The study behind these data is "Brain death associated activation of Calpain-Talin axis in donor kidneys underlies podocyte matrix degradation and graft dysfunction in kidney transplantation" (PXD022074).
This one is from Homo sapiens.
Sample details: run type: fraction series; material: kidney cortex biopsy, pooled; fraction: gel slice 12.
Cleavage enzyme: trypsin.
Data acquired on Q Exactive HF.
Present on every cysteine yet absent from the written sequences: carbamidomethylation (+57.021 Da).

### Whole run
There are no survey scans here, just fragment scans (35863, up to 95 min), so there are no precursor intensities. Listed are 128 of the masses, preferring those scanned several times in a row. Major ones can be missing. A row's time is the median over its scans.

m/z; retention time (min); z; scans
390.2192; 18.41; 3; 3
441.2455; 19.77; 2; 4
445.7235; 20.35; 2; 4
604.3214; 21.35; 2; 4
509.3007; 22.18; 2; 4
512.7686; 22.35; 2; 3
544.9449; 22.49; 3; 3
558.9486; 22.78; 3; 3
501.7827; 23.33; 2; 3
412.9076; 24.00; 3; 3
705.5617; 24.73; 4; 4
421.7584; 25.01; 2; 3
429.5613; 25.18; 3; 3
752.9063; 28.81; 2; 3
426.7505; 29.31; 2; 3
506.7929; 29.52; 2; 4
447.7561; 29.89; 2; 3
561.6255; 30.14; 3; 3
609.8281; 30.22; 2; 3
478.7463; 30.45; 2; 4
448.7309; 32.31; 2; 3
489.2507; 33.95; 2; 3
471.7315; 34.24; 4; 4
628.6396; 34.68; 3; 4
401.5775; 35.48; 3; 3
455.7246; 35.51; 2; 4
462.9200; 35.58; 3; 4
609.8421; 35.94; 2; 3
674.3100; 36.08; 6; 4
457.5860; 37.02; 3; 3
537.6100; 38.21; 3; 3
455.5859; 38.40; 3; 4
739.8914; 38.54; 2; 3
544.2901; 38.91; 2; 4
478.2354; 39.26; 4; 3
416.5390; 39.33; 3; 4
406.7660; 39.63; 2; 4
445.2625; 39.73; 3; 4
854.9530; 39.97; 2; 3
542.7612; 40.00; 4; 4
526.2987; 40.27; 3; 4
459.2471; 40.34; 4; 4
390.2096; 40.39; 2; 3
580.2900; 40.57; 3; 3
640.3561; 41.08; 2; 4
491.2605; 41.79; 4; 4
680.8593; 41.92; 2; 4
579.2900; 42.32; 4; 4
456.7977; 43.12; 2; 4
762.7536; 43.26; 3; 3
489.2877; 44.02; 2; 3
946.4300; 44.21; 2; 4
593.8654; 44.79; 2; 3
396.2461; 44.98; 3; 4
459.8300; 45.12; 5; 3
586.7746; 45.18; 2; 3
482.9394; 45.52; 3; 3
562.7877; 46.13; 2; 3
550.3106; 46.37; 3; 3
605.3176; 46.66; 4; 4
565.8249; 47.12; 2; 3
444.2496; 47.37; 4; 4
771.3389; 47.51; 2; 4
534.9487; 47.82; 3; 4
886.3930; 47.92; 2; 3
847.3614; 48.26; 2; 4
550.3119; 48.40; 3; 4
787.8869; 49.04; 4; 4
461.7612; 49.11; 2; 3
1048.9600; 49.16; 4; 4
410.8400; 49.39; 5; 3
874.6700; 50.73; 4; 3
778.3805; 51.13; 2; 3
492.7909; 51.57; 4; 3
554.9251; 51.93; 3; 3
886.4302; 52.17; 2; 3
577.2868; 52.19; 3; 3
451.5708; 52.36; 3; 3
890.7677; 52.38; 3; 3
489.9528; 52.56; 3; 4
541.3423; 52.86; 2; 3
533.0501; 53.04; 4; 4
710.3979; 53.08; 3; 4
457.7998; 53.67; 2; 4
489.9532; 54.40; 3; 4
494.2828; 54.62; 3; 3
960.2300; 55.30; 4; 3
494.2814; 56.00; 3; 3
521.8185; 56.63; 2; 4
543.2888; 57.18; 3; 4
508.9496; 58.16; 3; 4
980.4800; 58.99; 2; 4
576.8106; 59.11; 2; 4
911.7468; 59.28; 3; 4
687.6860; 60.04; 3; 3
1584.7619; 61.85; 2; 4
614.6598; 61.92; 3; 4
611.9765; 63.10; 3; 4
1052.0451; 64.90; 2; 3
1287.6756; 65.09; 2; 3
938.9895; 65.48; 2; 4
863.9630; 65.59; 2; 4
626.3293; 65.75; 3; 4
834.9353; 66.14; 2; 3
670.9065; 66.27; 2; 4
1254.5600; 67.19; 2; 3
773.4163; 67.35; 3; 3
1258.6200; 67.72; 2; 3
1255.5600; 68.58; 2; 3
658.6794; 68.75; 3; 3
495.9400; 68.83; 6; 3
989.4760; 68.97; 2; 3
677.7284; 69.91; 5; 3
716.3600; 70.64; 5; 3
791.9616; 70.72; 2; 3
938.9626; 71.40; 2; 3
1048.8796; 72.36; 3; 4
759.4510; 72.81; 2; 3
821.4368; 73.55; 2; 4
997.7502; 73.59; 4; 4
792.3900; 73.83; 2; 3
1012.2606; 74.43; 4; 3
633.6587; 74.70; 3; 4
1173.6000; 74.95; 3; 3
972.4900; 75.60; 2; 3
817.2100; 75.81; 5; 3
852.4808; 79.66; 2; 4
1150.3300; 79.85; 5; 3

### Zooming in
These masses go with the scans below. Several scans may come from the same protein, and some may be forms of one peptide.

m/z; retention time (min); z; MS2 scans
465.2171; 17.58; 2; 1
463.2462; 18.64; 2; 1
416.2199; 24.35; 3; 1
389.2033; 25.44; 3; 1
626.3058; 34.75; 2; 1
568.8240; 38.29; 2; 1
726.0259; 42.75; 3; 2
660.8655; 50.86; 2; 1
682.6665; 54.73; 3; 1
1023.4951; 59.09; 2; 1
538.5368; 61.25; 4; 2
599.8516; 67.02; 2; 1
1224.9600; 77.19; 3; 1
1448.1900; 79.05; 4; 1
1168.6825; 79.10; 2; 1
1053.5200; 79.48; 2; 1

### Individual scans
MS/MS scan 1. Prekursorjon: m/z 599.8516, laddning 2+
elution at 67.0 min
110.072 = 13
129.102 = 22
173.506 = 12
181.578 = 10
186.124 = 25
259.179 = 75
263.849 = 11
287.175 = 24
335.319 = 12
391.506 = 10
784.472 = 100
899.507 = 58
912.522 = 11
Fragment matches: 784.472 y7, 259.179 a3, 186.124 b2, 287.175 b3, 129.102 y1-18, 912.522 y8
Match: KGTQTSPVPRK (strong)
Source protein: Zinc finger protein 423 (ZNF423, Q2M1K9)

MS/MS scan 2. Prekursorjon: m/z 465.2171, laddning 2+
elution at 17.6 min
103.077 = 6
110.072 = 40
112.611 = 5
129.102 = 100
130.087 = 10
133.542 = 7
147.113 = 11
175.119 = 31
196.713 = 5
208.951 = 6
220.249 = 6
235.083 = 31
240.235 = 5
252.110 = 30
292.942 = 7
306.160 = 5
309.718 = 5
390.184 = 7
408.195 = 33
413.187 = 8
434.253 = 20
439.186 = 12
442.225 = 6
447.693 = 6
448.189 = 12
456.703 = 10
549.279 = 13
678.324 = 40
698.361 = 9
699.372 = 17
Fragment matches: 678.324 y5, 110.072 imm H, 408.195 y6(2+), 175.119 y1, 235.083 b2-17, 252.110 b2, 434.253 y3, 549.279 y4, 456.703 parent-17(2+), 306.160 y2
Match: NHEDKMR (very strong)
Source protein: EH domain-containing protein 3 (EHD3, Q9NZN3)

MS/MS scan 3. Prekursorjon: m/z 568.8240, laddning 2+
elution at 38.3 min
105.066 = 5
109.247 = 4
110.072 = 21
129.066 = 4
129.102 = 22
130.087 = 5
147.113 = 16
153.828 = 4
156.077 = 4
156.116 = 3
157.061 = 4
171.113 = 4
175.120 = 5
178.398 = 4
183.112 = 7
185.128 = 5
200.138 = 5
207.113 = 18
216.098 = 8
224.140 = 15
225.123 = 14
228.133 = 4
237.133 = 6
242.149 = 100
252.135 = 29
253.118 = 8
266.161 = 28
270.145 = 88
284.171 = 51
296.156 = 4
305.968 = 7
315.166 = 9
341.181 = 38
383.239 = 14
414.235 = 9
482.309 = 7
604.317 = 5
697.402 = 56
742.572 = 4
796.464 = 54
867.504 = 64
Fragment matches: 242.149 a2, 270.145 b2, 867.504 y8, 697.402 y6, 796.464 y7, 284.171 y2, 341.181 b3, 252.135 b2-18, 266.161 y2-18, 129.102 y1-18, 110.072 imm H, 147.113 y1, 383.239 y3, 414.235 internal VSQV, 315.166 internal VSQ, 216.098 internal SQ, 253.118 b2-17, 482.309 y4, 237.133 internal VH, 130.087 y1-17, 200.138 internal QV-28, 185.128 internal LA, 157.061 b1, 228.133 internal QV, 171.113 internal AV, 129.066 a1
Match: [Acetyl]-NLAVSQVVHK (strong)
Source protein: Alpha-1-antichymotrypsin (SERPINA3, P01011)

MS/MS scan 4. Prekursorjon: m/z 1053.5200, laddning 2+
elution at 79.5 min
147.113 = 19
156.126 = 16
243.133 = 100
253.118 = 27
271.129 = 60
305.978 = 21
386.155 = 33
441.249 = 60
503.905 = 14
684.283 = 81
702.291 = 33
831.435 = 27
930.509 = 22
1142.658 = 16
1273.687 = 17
Fragment matches: 243.133 a2, 684.283 b6-18, 441.249 y3, 271.129 b2, 702.291 b6, 386.155 b3, 253.118 b2-18, 831.435 y6, 930.509 y7, 147.113 y1, 1273.687 y10, 1142.658 y9
Match: [Acetyl]-DLDSQTMMVLVNYIFFK (strong)
Source protein: Alpha-1-antichymotrypsin (SERPINA3, P01011)

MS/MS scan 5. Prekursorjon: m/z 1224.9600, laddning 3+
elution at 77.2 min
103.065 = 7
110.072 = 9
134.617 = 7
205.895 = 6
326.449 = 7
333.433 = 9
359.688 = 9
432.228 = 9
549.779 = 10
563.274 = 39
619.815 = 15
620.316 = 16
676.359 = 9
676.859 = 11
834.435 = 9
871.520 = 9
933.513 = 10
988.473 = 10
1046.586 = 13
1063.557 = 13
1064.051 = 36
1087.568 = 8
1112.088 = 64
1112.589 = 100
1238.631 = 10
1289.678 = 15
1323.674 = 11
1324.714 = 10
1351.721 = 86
Fragment matches: nothing assigned
Match: unidentified

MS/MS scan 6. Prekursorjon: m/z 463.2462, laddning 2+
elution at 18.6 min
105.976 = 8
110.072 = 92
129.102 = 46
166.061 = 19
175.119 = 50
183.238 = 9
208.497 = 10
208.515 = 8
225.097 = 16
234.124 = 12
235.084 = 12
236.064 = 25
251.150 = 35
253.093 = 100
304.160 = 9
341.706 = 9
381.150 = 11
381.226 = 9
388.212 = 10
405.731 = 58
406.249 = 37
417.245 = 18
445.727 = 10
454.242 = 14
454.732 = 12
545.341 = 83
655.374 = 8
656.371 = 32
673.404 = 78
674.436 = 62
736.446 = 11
Fragment matches: 253.093 b2, 110.072 imm H, 545.341 y4, 673.404 y5, 405.731 y6(2+), 175.119 y1, 656.371 y5-17, 417.245 y3, 225.097 a2, 454.242 parent-18(2+), 454.732 parent-17(2+), 235.084 b2-18, 381.150 b3, 304.160 y2
Match: DHQKLER (very strong)
Source protein: Calcium/calmodulin-dependent protein kinase type II subunit gamma (CAMK2G, Q13555) (or a close relative)

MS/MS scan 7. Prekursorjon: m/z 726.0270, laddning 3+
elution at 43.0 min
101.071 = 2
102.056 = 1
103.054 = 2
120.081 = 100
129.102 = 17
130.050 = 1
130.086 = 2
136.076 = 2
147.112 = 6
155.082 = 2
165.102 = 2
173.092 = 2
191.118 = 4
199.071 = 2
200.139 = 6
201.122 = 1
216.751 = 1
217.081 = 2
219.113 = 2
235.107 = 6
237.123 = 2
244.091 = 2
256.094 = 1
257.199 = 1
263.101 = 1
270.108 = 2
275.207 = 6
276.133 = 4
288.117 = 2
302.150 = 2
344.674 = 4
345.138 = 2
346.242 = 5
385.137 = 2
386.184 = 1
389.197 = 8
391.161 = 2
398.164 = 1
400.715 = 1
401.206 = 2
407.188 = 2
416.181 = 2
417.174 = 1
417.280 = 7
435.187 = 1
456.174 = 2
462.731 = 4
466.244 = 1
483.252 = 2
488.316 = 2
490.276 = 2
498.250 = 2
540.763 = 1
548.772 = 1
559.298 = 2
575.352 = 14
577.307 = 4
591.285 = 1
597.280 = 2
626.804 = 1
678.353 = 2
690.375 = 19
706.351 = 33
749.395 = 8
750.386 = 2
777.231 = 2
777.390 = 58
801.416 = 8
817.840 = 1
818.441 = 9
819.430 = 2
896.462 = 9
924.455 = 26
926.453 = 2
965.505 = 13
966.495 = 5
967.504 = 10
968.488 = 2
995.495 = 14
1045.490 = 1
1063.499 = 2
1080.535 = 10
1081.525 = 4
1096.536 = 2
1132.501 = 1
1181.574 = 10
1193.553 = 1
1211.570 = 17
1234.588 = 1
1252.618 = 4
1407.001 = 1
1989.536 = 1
Fragment matches: 120.081 imm F, 777.390 b7, 706.351 b6, 924.455 b8, 690.375 y7, 129.102 y1-18, 1211.570 b11, 575.352 y6, 995.495 b9, 965.505 y9, 1181.574 y11, 1080.535 y10, 818.441 y8, 896.462 a8, 389.197 b7(2+), 749.395 a7, 801.416 y8-17, 417.280 y4, 275.207 y2, 200.139 internal AK, 147.112 y1, 235.107 internal DF-28, 346.242 y3, 577.307 b5, 191.118 internal AF-28, 462.731 b8(2+), 276.133 internal FQ, 1252.618 y12, 344.674 b6-18(2+), 130.086 y1-17, 173.092 internal AT, 217.081 internal SE, 1096.536 b10, 483.252 y9(2+), 488.316 y5, 498.250 b9(2+), 270.108 internal SEA-18, 345.138 internal GSEA, 597.280 b11-18(2+), 101.071 imm Q, 559.298 b5-18, 288.117 internal SEA, 678.353 a6, 391.161 internal DFQ, 219.113 internal AF, 136.076 imm Y, 401.206 y8-17(2+), 490.276 b4, 199.071 internal SE-18, 1063.499 y10-17, 155.082 internal AT-18, 244.091 internal QD, 1234.588 y12-18, 263.101 internal DF, 1193.553 b11-18, 435.187 internal SEAF, 548.772 b10(2+), 540.763 y10(2+), 400.715 y8-18(2+), 591.285 y11(2+), 102.056 imm E, 626.804 y12(2+)
Match: RLYGSEAFATDFQDSAAAKK (very strong)
Source protein: Alpha-1-antichymotrypsin (SERPINA3, P01011)

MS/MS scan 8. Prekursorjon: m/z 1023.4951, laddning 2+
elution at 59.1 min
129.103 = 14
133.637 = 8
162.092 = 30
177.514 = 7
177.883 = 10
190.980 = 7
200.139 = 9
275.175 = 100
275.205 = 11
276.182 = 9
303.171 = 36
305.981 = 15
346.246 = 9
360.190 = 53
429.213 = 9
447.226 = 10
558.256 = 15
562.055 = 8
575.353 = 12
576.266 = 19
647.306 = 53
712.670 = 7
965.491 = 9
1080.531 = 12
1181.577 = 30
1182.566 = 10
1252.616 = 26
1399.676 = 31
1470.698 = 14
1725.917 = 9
Relative to scan 7, this peptide measures about 130.08 Da lighter. Recurring here: that scan's y2, y3, y6, y9, y10, y11 and y12. Moved by the same mass: that scan's b4 to 360.190 (b3 here), b5 to 447.226 (b4 here), b6 to 576.266 (b5 here), b7 to 647.306 (b6 here).
Fragment matches: 275.175 a2, 360.190 b3, 647.306 b6, 303.171 b2, 1399.676 y13, 1181.577 y11, 1252.616 y12, 576.266 b5, 558.256 b5-18, 1470.698 y14, 129.103 y1-18, 1080.531 y10, 575.353 y6, 275.205 y2, 447.226 b4, 965.491 y9, 346.246 y3, 200.139 internal AK, 429.213 b4-18
Match: [Delta:H(2)C(2)]-LYGSEAFATDFQDSAAAKK (strong)
Source protein: Alpha-1-antichymotrypsin (SERPINA3, P01011)

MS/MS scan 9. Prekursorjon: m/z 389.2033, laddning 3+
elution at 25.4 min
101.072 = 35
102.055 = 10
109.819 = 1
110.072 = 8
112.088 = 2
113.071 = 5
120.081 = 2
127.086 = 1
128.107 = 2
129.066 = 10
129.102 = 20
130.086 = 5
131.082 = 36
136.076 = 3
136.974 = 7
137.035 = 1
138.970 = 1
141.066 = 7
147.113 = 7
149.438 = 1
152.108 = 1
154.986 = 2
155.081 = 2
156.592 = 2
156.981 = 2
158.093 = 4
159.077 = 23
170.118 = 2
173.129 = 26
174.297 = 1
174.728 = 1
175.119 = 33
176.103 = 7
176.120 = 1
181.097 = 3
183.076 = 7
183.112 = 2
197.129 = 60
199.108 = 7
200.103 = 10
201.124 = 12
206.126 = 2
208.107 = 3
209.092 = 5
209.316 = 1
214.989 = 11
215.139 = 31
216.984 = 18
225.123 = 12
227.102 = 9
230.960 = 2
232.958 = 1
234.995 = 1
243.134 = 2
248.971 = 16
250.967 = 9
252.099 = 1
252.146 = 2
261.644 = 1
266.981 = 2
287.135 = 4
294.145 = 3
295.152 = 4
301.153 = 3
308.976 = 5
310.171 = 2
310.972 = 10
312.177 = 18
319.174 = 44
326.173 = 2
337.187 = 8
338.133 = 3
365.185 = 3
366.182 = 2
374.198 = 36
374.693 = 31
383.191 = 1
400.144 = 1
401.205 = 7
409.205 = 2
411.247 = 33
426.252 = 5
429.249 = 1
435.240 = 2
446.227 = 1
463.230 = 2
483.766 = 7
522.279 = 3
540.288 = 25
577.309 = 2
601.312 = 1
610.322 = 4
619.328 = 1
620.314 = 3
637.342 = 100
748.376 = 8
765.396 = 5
Fragment matches: 637.342 y5, 319.174 y5(2+), 131.082 internal SA-28, 374.198 y6-18(2+), 101.072 imm Q, 411.247 y3, 175.119 y1, 374.693 y6-17(2+), 215.139 a2, 173.129 internal LS-28, 540.288 y4, 159.077 internal SA, 312.177 y2, 225.123 b2-18, 201.124 internal LS, 102.055 a1, 200.103 internal AQ, 227.102 internal PE, 110.072 imm H, 748.376 y6-17, 141.066 internal SA-18, 199.108 internal PE-28, 401.205 b4, 209.092 internal PE-18, 765.396 y6, 158.093 y1-17, 295.152 y2-17, 287.135 internal SAQ, 522.279 y4-18, 620.314 y5-17, 183.112 internal LS-18, 243.134 b2, 206.126 y3(2+), 463.230 internal PEVH, 156.592 y2(2+), 112.088 imm R-17, 310.171 y5-18(2+), 326.173 internal PEV, 261.644 y4-18(2+), 383.191 b4-18, 619.328 y5-18
Match: ELSAQPEVHR (very strong)
Source protein: Phosphatidylinositol-3-phosphatase SAC1 (SACM1L, Q9NTJ5)

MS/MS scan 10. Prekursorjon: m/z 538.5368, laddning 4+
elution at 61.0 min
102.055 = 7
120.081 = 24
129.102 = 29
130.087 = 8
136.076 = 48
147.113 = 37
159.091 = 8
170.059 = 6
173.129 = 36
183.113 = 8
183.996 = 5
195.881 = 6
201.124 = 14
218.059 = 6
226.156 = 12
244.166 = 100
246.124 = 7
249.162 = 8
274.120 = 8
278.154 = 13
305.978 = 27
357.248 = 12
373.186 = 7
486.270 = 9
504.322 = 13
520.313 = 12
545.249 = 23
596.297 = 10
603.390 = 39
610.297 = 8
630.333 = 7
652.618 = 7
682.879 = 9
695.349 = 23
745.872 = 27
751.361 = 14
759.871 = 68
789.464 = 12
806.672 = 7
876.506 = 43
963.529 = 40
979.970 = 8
Fragment matches: 244.166 y2, 759.871 b12(2+), 136.076 imm Y, 147.113 y1, 129.102 y1-18, 120.081 imm F, 545.249 b4, 695.349 b11(2+), 751.361 b12-17(2+), 520.313 y4, 357.248 y3, 226.156 y2-18, 682.879 y11(2+), 159.091 imm W, 610.297 b9(2+), 130.087 y1-17, 102.055 imm E
Match: WRDSLEFREIGELYLPK (very strong)
Source protein: Alpha-1-antichymotrypsin (SERPINA3, P01011)
Another precursor seems to contribute: LSSWVLLMK, charge 2, m/z 538.81; its peaks: 201.124 b2, 278.154 y2, 504.322 y4, 603.390 y5, 789.464 y6, 876.506 y7, 963.529 y8

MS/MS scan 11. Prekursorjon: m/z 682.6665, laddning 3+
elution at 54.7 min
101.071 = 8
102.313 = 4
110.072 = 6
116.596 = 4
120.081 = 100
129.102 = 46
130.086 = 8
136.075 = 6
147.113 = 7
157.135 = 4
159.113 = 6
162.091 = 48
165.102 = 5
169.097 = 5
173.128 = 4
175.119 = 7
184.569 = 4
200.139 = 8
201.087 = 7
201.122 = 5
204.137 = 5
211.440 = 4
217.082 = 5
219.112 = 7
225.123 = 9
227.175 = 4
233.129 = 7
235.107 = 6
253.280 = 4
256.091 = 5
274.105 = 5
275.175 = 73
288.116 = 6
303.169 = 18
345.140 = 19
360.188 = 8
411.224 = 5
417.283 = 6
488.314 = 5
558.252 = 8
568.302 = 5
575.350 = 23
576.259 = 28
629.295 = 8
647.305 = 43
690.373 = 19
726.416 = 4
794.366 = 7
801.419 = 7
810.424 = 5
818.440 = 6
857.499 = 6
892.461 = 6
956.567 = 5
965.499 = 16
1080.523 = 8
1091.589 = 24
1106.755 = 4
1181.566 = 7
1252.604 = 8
Same neutral mass as scan 8, in a different charge state, but 4 min earlier. The peaks in common include scan 8's b3, b5, b6, y6, y9, y10, y11 and y12.
Fragment matches: 120.081 imm F, 275.175 a2, 129.102 y1-18, 647.305 b6, 576.259 b5, 575.350 y6, 690.373 y7, 345.140 internal GSEA, 303.169 b2, 965.499 y9, 629.295 b6-18, 558.252 b5-18, 1080.523 y10, 200.139 internal AK, 360.188 b3, 1252.604 y12, 130.086 y1-17, 101.071 imm Q, 1181.566 y11, 794.366 b7, 219.112 internal AF, 201.087 internal EA, 801.419 y8-17, 147.113 y1, 136.075 imm Y, 417.283 y4, 818.440 y8, 288.116 internal SEA, 217.082 internal SE, 488.314 y5
Match: [Delta:H(2)C(2)]-LYGSEAFATDFQDSAAAKK (strong)
Source protein: Alpha-1-antichymotrypsin (SERPINA3, P01011)

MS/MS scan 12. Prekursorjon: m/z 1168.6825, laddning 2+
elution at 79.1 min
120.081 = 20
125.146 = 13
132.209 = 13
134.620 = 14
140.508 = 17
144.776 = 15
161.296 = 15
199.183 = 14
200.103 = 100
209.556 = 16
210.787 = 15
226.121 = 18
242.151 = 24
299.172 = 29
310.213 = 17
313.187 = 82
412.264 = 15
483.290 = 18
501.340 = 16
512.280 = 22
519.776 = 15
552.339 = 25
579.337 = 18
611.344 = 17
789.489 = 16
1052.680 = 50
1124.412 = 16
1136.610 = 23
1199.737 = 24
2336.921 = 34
Fragment matches: 200.103 b2, 313.187 b3, 1052.680 y9, 299.172 internal QAV, 552.339 internal PVLIE, 242.151 internal QI, 1199.737 y10, 512.280 b5, 120.081 imm F, 611.344 b6, 310.213 internal PVL, 501.340 y4
Match: AQIQAVIDANIFPVLIEILQK (strong)
Source protein: Importin subunit alpha-7 (KPNA6, O60684) (or a close relative)

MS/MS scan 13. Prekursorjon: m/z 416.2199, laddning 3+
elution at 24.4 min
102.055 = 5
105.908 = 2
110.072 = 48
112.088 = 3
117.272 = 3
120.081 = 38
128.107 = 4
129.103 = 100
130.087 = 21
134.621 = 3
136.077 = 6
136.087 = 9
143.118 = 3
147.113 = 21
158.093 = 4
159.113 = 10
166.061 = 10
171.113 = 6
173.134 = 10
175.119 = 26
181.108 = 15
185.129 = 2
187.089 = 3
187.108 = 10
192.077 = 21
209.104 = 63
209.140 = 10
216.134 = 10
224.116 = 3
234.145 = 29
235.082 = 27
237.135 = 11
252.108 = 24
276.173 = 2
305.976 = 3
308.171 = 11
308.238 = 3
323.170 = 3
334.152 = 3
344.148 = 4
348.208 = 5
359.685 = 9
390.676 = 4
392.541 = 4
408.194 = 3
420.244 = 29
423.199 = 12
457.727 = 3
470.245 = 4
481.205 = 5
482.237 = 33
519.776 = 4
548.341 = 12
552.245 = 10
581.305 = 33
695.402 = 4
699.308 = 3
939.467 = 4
Fragment matches: 129.103 y1-18, 209.104 b2, 110.072 imm H, 120.081 imm F, 234.145 y2, 420.244 y4, 147.113 y1, 130.087 y1-17, 181.108 a2, 548.341 y5, 423.199 b4, 308.171 b3, 237.135 internal HV, 187.108 internal SV, 552.245 b5, 216.134 y2-18, 159.113 internal SV-28, 209.140 internal HV-28, 481.205 internal HVDE, 348.208 y6(2+), 102.055 imm E, 519.776 y9(2+), 939.467 y8, 470.245 y8(2+), 344.148 internal VDE, 695.402 y6, 392.541 y10(3+), 699.308 b6, 457.727 b8(2+), 276.173 internal FK
Match: AHVDEFKSVSK (very strong)
Source protein: UTP--glucose-1-phosphate uridylyltransferase (UGP2, Q16851)

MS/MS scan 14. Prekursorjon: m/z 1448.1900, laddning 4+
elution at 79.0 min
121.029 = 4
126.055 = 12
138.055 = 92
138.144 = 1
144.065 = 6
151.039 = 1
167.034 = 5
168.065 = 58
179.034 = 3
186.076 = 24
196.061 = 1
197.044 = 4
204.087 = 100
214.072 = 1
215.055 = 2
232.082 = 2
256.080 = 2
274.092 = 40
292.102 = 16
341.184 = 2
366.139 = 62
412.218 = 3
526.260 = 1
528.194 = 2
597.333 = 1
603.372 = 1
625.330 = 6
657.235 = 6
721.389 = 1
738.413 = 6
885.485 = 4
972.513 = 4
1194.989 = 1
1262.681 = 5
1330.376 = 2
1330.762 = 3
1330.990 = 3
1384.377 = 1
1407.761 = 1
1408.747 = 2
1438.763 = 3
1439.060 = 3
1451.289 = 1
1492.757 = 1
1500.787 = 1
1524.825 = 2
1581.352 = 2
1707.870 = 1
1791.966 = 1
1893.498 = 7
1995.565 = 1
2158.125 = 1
Fragment matches: 204.087 HexNAc, 138.055 HexNAc fragment, 366.139 HexHexNAc, 168.065 HexNAc-2H2O, 274.092 NeuAc-H2O, 186.076 HexNAc-H2O, 292.102 NeuAc, 625.330 b6, 144.065 HexNAc fragment, 738.413 b7, 657.235 HexHexNAcNeuAc, 1262.681 Y1(3+), 972.513 b9, 885.485 b8, 412.218 b4, 341.184 internal PDK, 528.194 Hex2HexNAc, 1330.376 Y2(3+), 526.260 b5, 597.333 a6, 721.389 b7-17, 603.372 y5, 1194.989 Y0(3+)
Match: APDKNVIFSPLSISTALAFLSLGAHN[Glycan:HexNAc4Hex5NeuAc2]TTLTEILK picked at isotope +2 (strong)
Source protein: Alpha-1-antichymotrypsin (SERPINA3, P01011)

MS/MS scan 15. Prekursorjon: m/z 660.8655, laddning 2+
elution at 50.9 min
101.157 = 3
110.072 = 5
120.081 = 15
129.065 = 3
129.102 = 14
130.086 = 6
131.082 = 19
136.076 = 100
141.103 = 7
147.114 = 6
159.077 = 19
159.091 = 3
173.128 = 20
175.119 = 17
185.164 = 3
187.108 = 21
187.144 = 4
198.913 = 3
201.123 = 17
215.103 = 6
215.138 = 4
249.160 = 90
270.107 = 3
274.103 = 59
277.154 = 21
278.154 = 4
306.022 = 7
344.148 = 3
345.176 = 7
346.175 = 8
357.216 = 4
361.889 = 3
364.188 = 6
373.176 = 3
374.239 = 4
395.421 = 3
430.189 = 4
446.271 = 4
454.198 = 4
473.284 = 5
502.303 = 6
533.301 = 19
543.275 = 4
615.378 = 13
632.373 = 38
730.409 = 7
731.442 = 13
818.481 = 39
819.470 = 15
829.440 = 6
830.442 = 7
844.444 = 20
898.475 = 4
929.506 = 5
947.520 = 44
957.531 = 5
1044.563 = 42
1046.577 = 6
Fragment matches: 136.076 imm Y, 249.160 a2, 1044.563 y9, 277.154 b2, 844.444 y7, 173.128 internal IS-28, 201.123 internal IS, 129.102 y1-18, 615.378 y5, 346.175 b3-18, 730.409 y6, 502.303 y4, 364.188 b3, 147.114 y1, 130.086 y1-17, 957.531 y8, 374.239 y3, 430.189 internal SLND, 357.216 y3-17
Match: YISLNDLQQVK (strong)
Source protein: Glycerophosphocholine cholinephosphodiesterase ENPP6 (ENPP6, Q6UWR7)
Another precursor seems to contribute: SADVESVVSGTLR, charge 2, m/z 660.34; its peaks: 159.077 b2, 175.119 y1, 274.103 b3, 446.271 y4, 533.301 y5, 632.373 y6, 731.442 y7, 947.520 y9, 1046.577 y10

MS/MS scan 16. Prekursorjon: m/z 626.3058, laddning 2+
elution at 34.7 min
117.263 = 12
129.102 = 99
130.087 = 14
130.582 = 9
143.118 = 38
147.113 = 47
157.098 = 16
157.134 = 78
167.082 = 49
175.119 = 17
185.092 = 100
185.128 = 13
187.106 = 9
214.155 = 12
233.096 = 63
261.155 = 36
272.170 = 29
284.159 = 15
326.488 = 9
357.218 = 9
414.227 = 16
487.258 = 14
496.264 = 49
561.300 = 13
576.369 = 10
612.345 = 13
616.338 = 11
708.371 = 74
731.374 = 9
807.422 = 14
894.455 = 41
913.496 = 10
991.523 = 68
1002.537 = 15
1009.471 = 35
Fragment matches: 185.092 internal PS, 129.102 y1-18, 708.371 y6, 991.523 y9, 233.096 a2, 496.264 y9(2+), 167.082 internal PS-18, 147.113 y1, 894.455 y8, 261.155 y2, 157.098 internal PS-28, 284.159 internal PSV, 807.422 y7, 487.258 y4-17, 130.087 y1-17, 561.300 y5, 187.106 internal SV
Match: EMPSVFGKDNK (very strong)
Source protein: EH domain-containing protein 3 (EHD3, Q9NZN3)

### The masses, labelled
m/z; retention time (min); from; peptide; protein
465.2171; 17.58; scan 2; NHEDKMR; EHD3
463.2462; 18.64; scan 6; DHQKLER; CAMK2G (or a close relative)
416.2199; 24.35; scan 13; AHVDEFKSVSK; UGP2
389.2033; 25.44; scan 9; ELSAQPEVHR; SACM1L
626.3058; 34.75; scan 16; EMPSVFGKDNK; EHD3
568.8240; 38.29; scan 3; [Acetyl]-NLAVSQVVHK; SERPINA3
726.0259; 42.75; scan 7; RLYGSEAFATDFQDSAAAKK; SERPINA3
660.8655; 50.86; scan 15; YISLNDLQQVK; ENPP6
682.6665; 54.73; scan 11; [Delta:H(2)C(2)]-LYGSEAFATDFQDSAAAKK; SERPINA3
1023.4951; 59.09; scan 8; [Delta:H(2)C(2)]-LYGSEAFATDFQDSAAAKK; SERPINA3
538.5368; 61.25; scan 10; WRDSLEFREIGELYLPK; SERPINA3
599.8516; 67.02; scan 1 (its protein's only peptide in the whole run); KGTQTSPVPRK; ZNF423 (rests on one peptide)
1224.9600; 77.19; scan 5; unknown; -
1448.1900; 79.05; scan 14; APDKNVIFSPLSISTALAFLSLGAHN[Glycan:HexNAc4Hex5NeuAc2]TTLTEILK picked at isotope +2; SERPINA3
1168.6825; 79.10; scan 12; AQIQAVIDANIFPVLIEILQK; KPNA6 (or a close relative)
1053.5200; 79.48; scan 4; [Acetyl]-DLDSQTMMVLVNYIFFK; SERPINA3

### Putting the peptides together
- Scans 2 and 16: 2 peptides of EH domain-containing protein 3 (EHD3, Q9NZN3). These scans cover residues 209-215 and 317-327 of its 535 residues.
- Scans 3, 4, 7, 8, 10, 11 and 14: 6 peptides of Alpha-1-antichymotrypsin (SERPINA3, P01011). These scans cover residues 68-101, 159-178, 198-214, 299-315 and 351-360 of its 423 residues.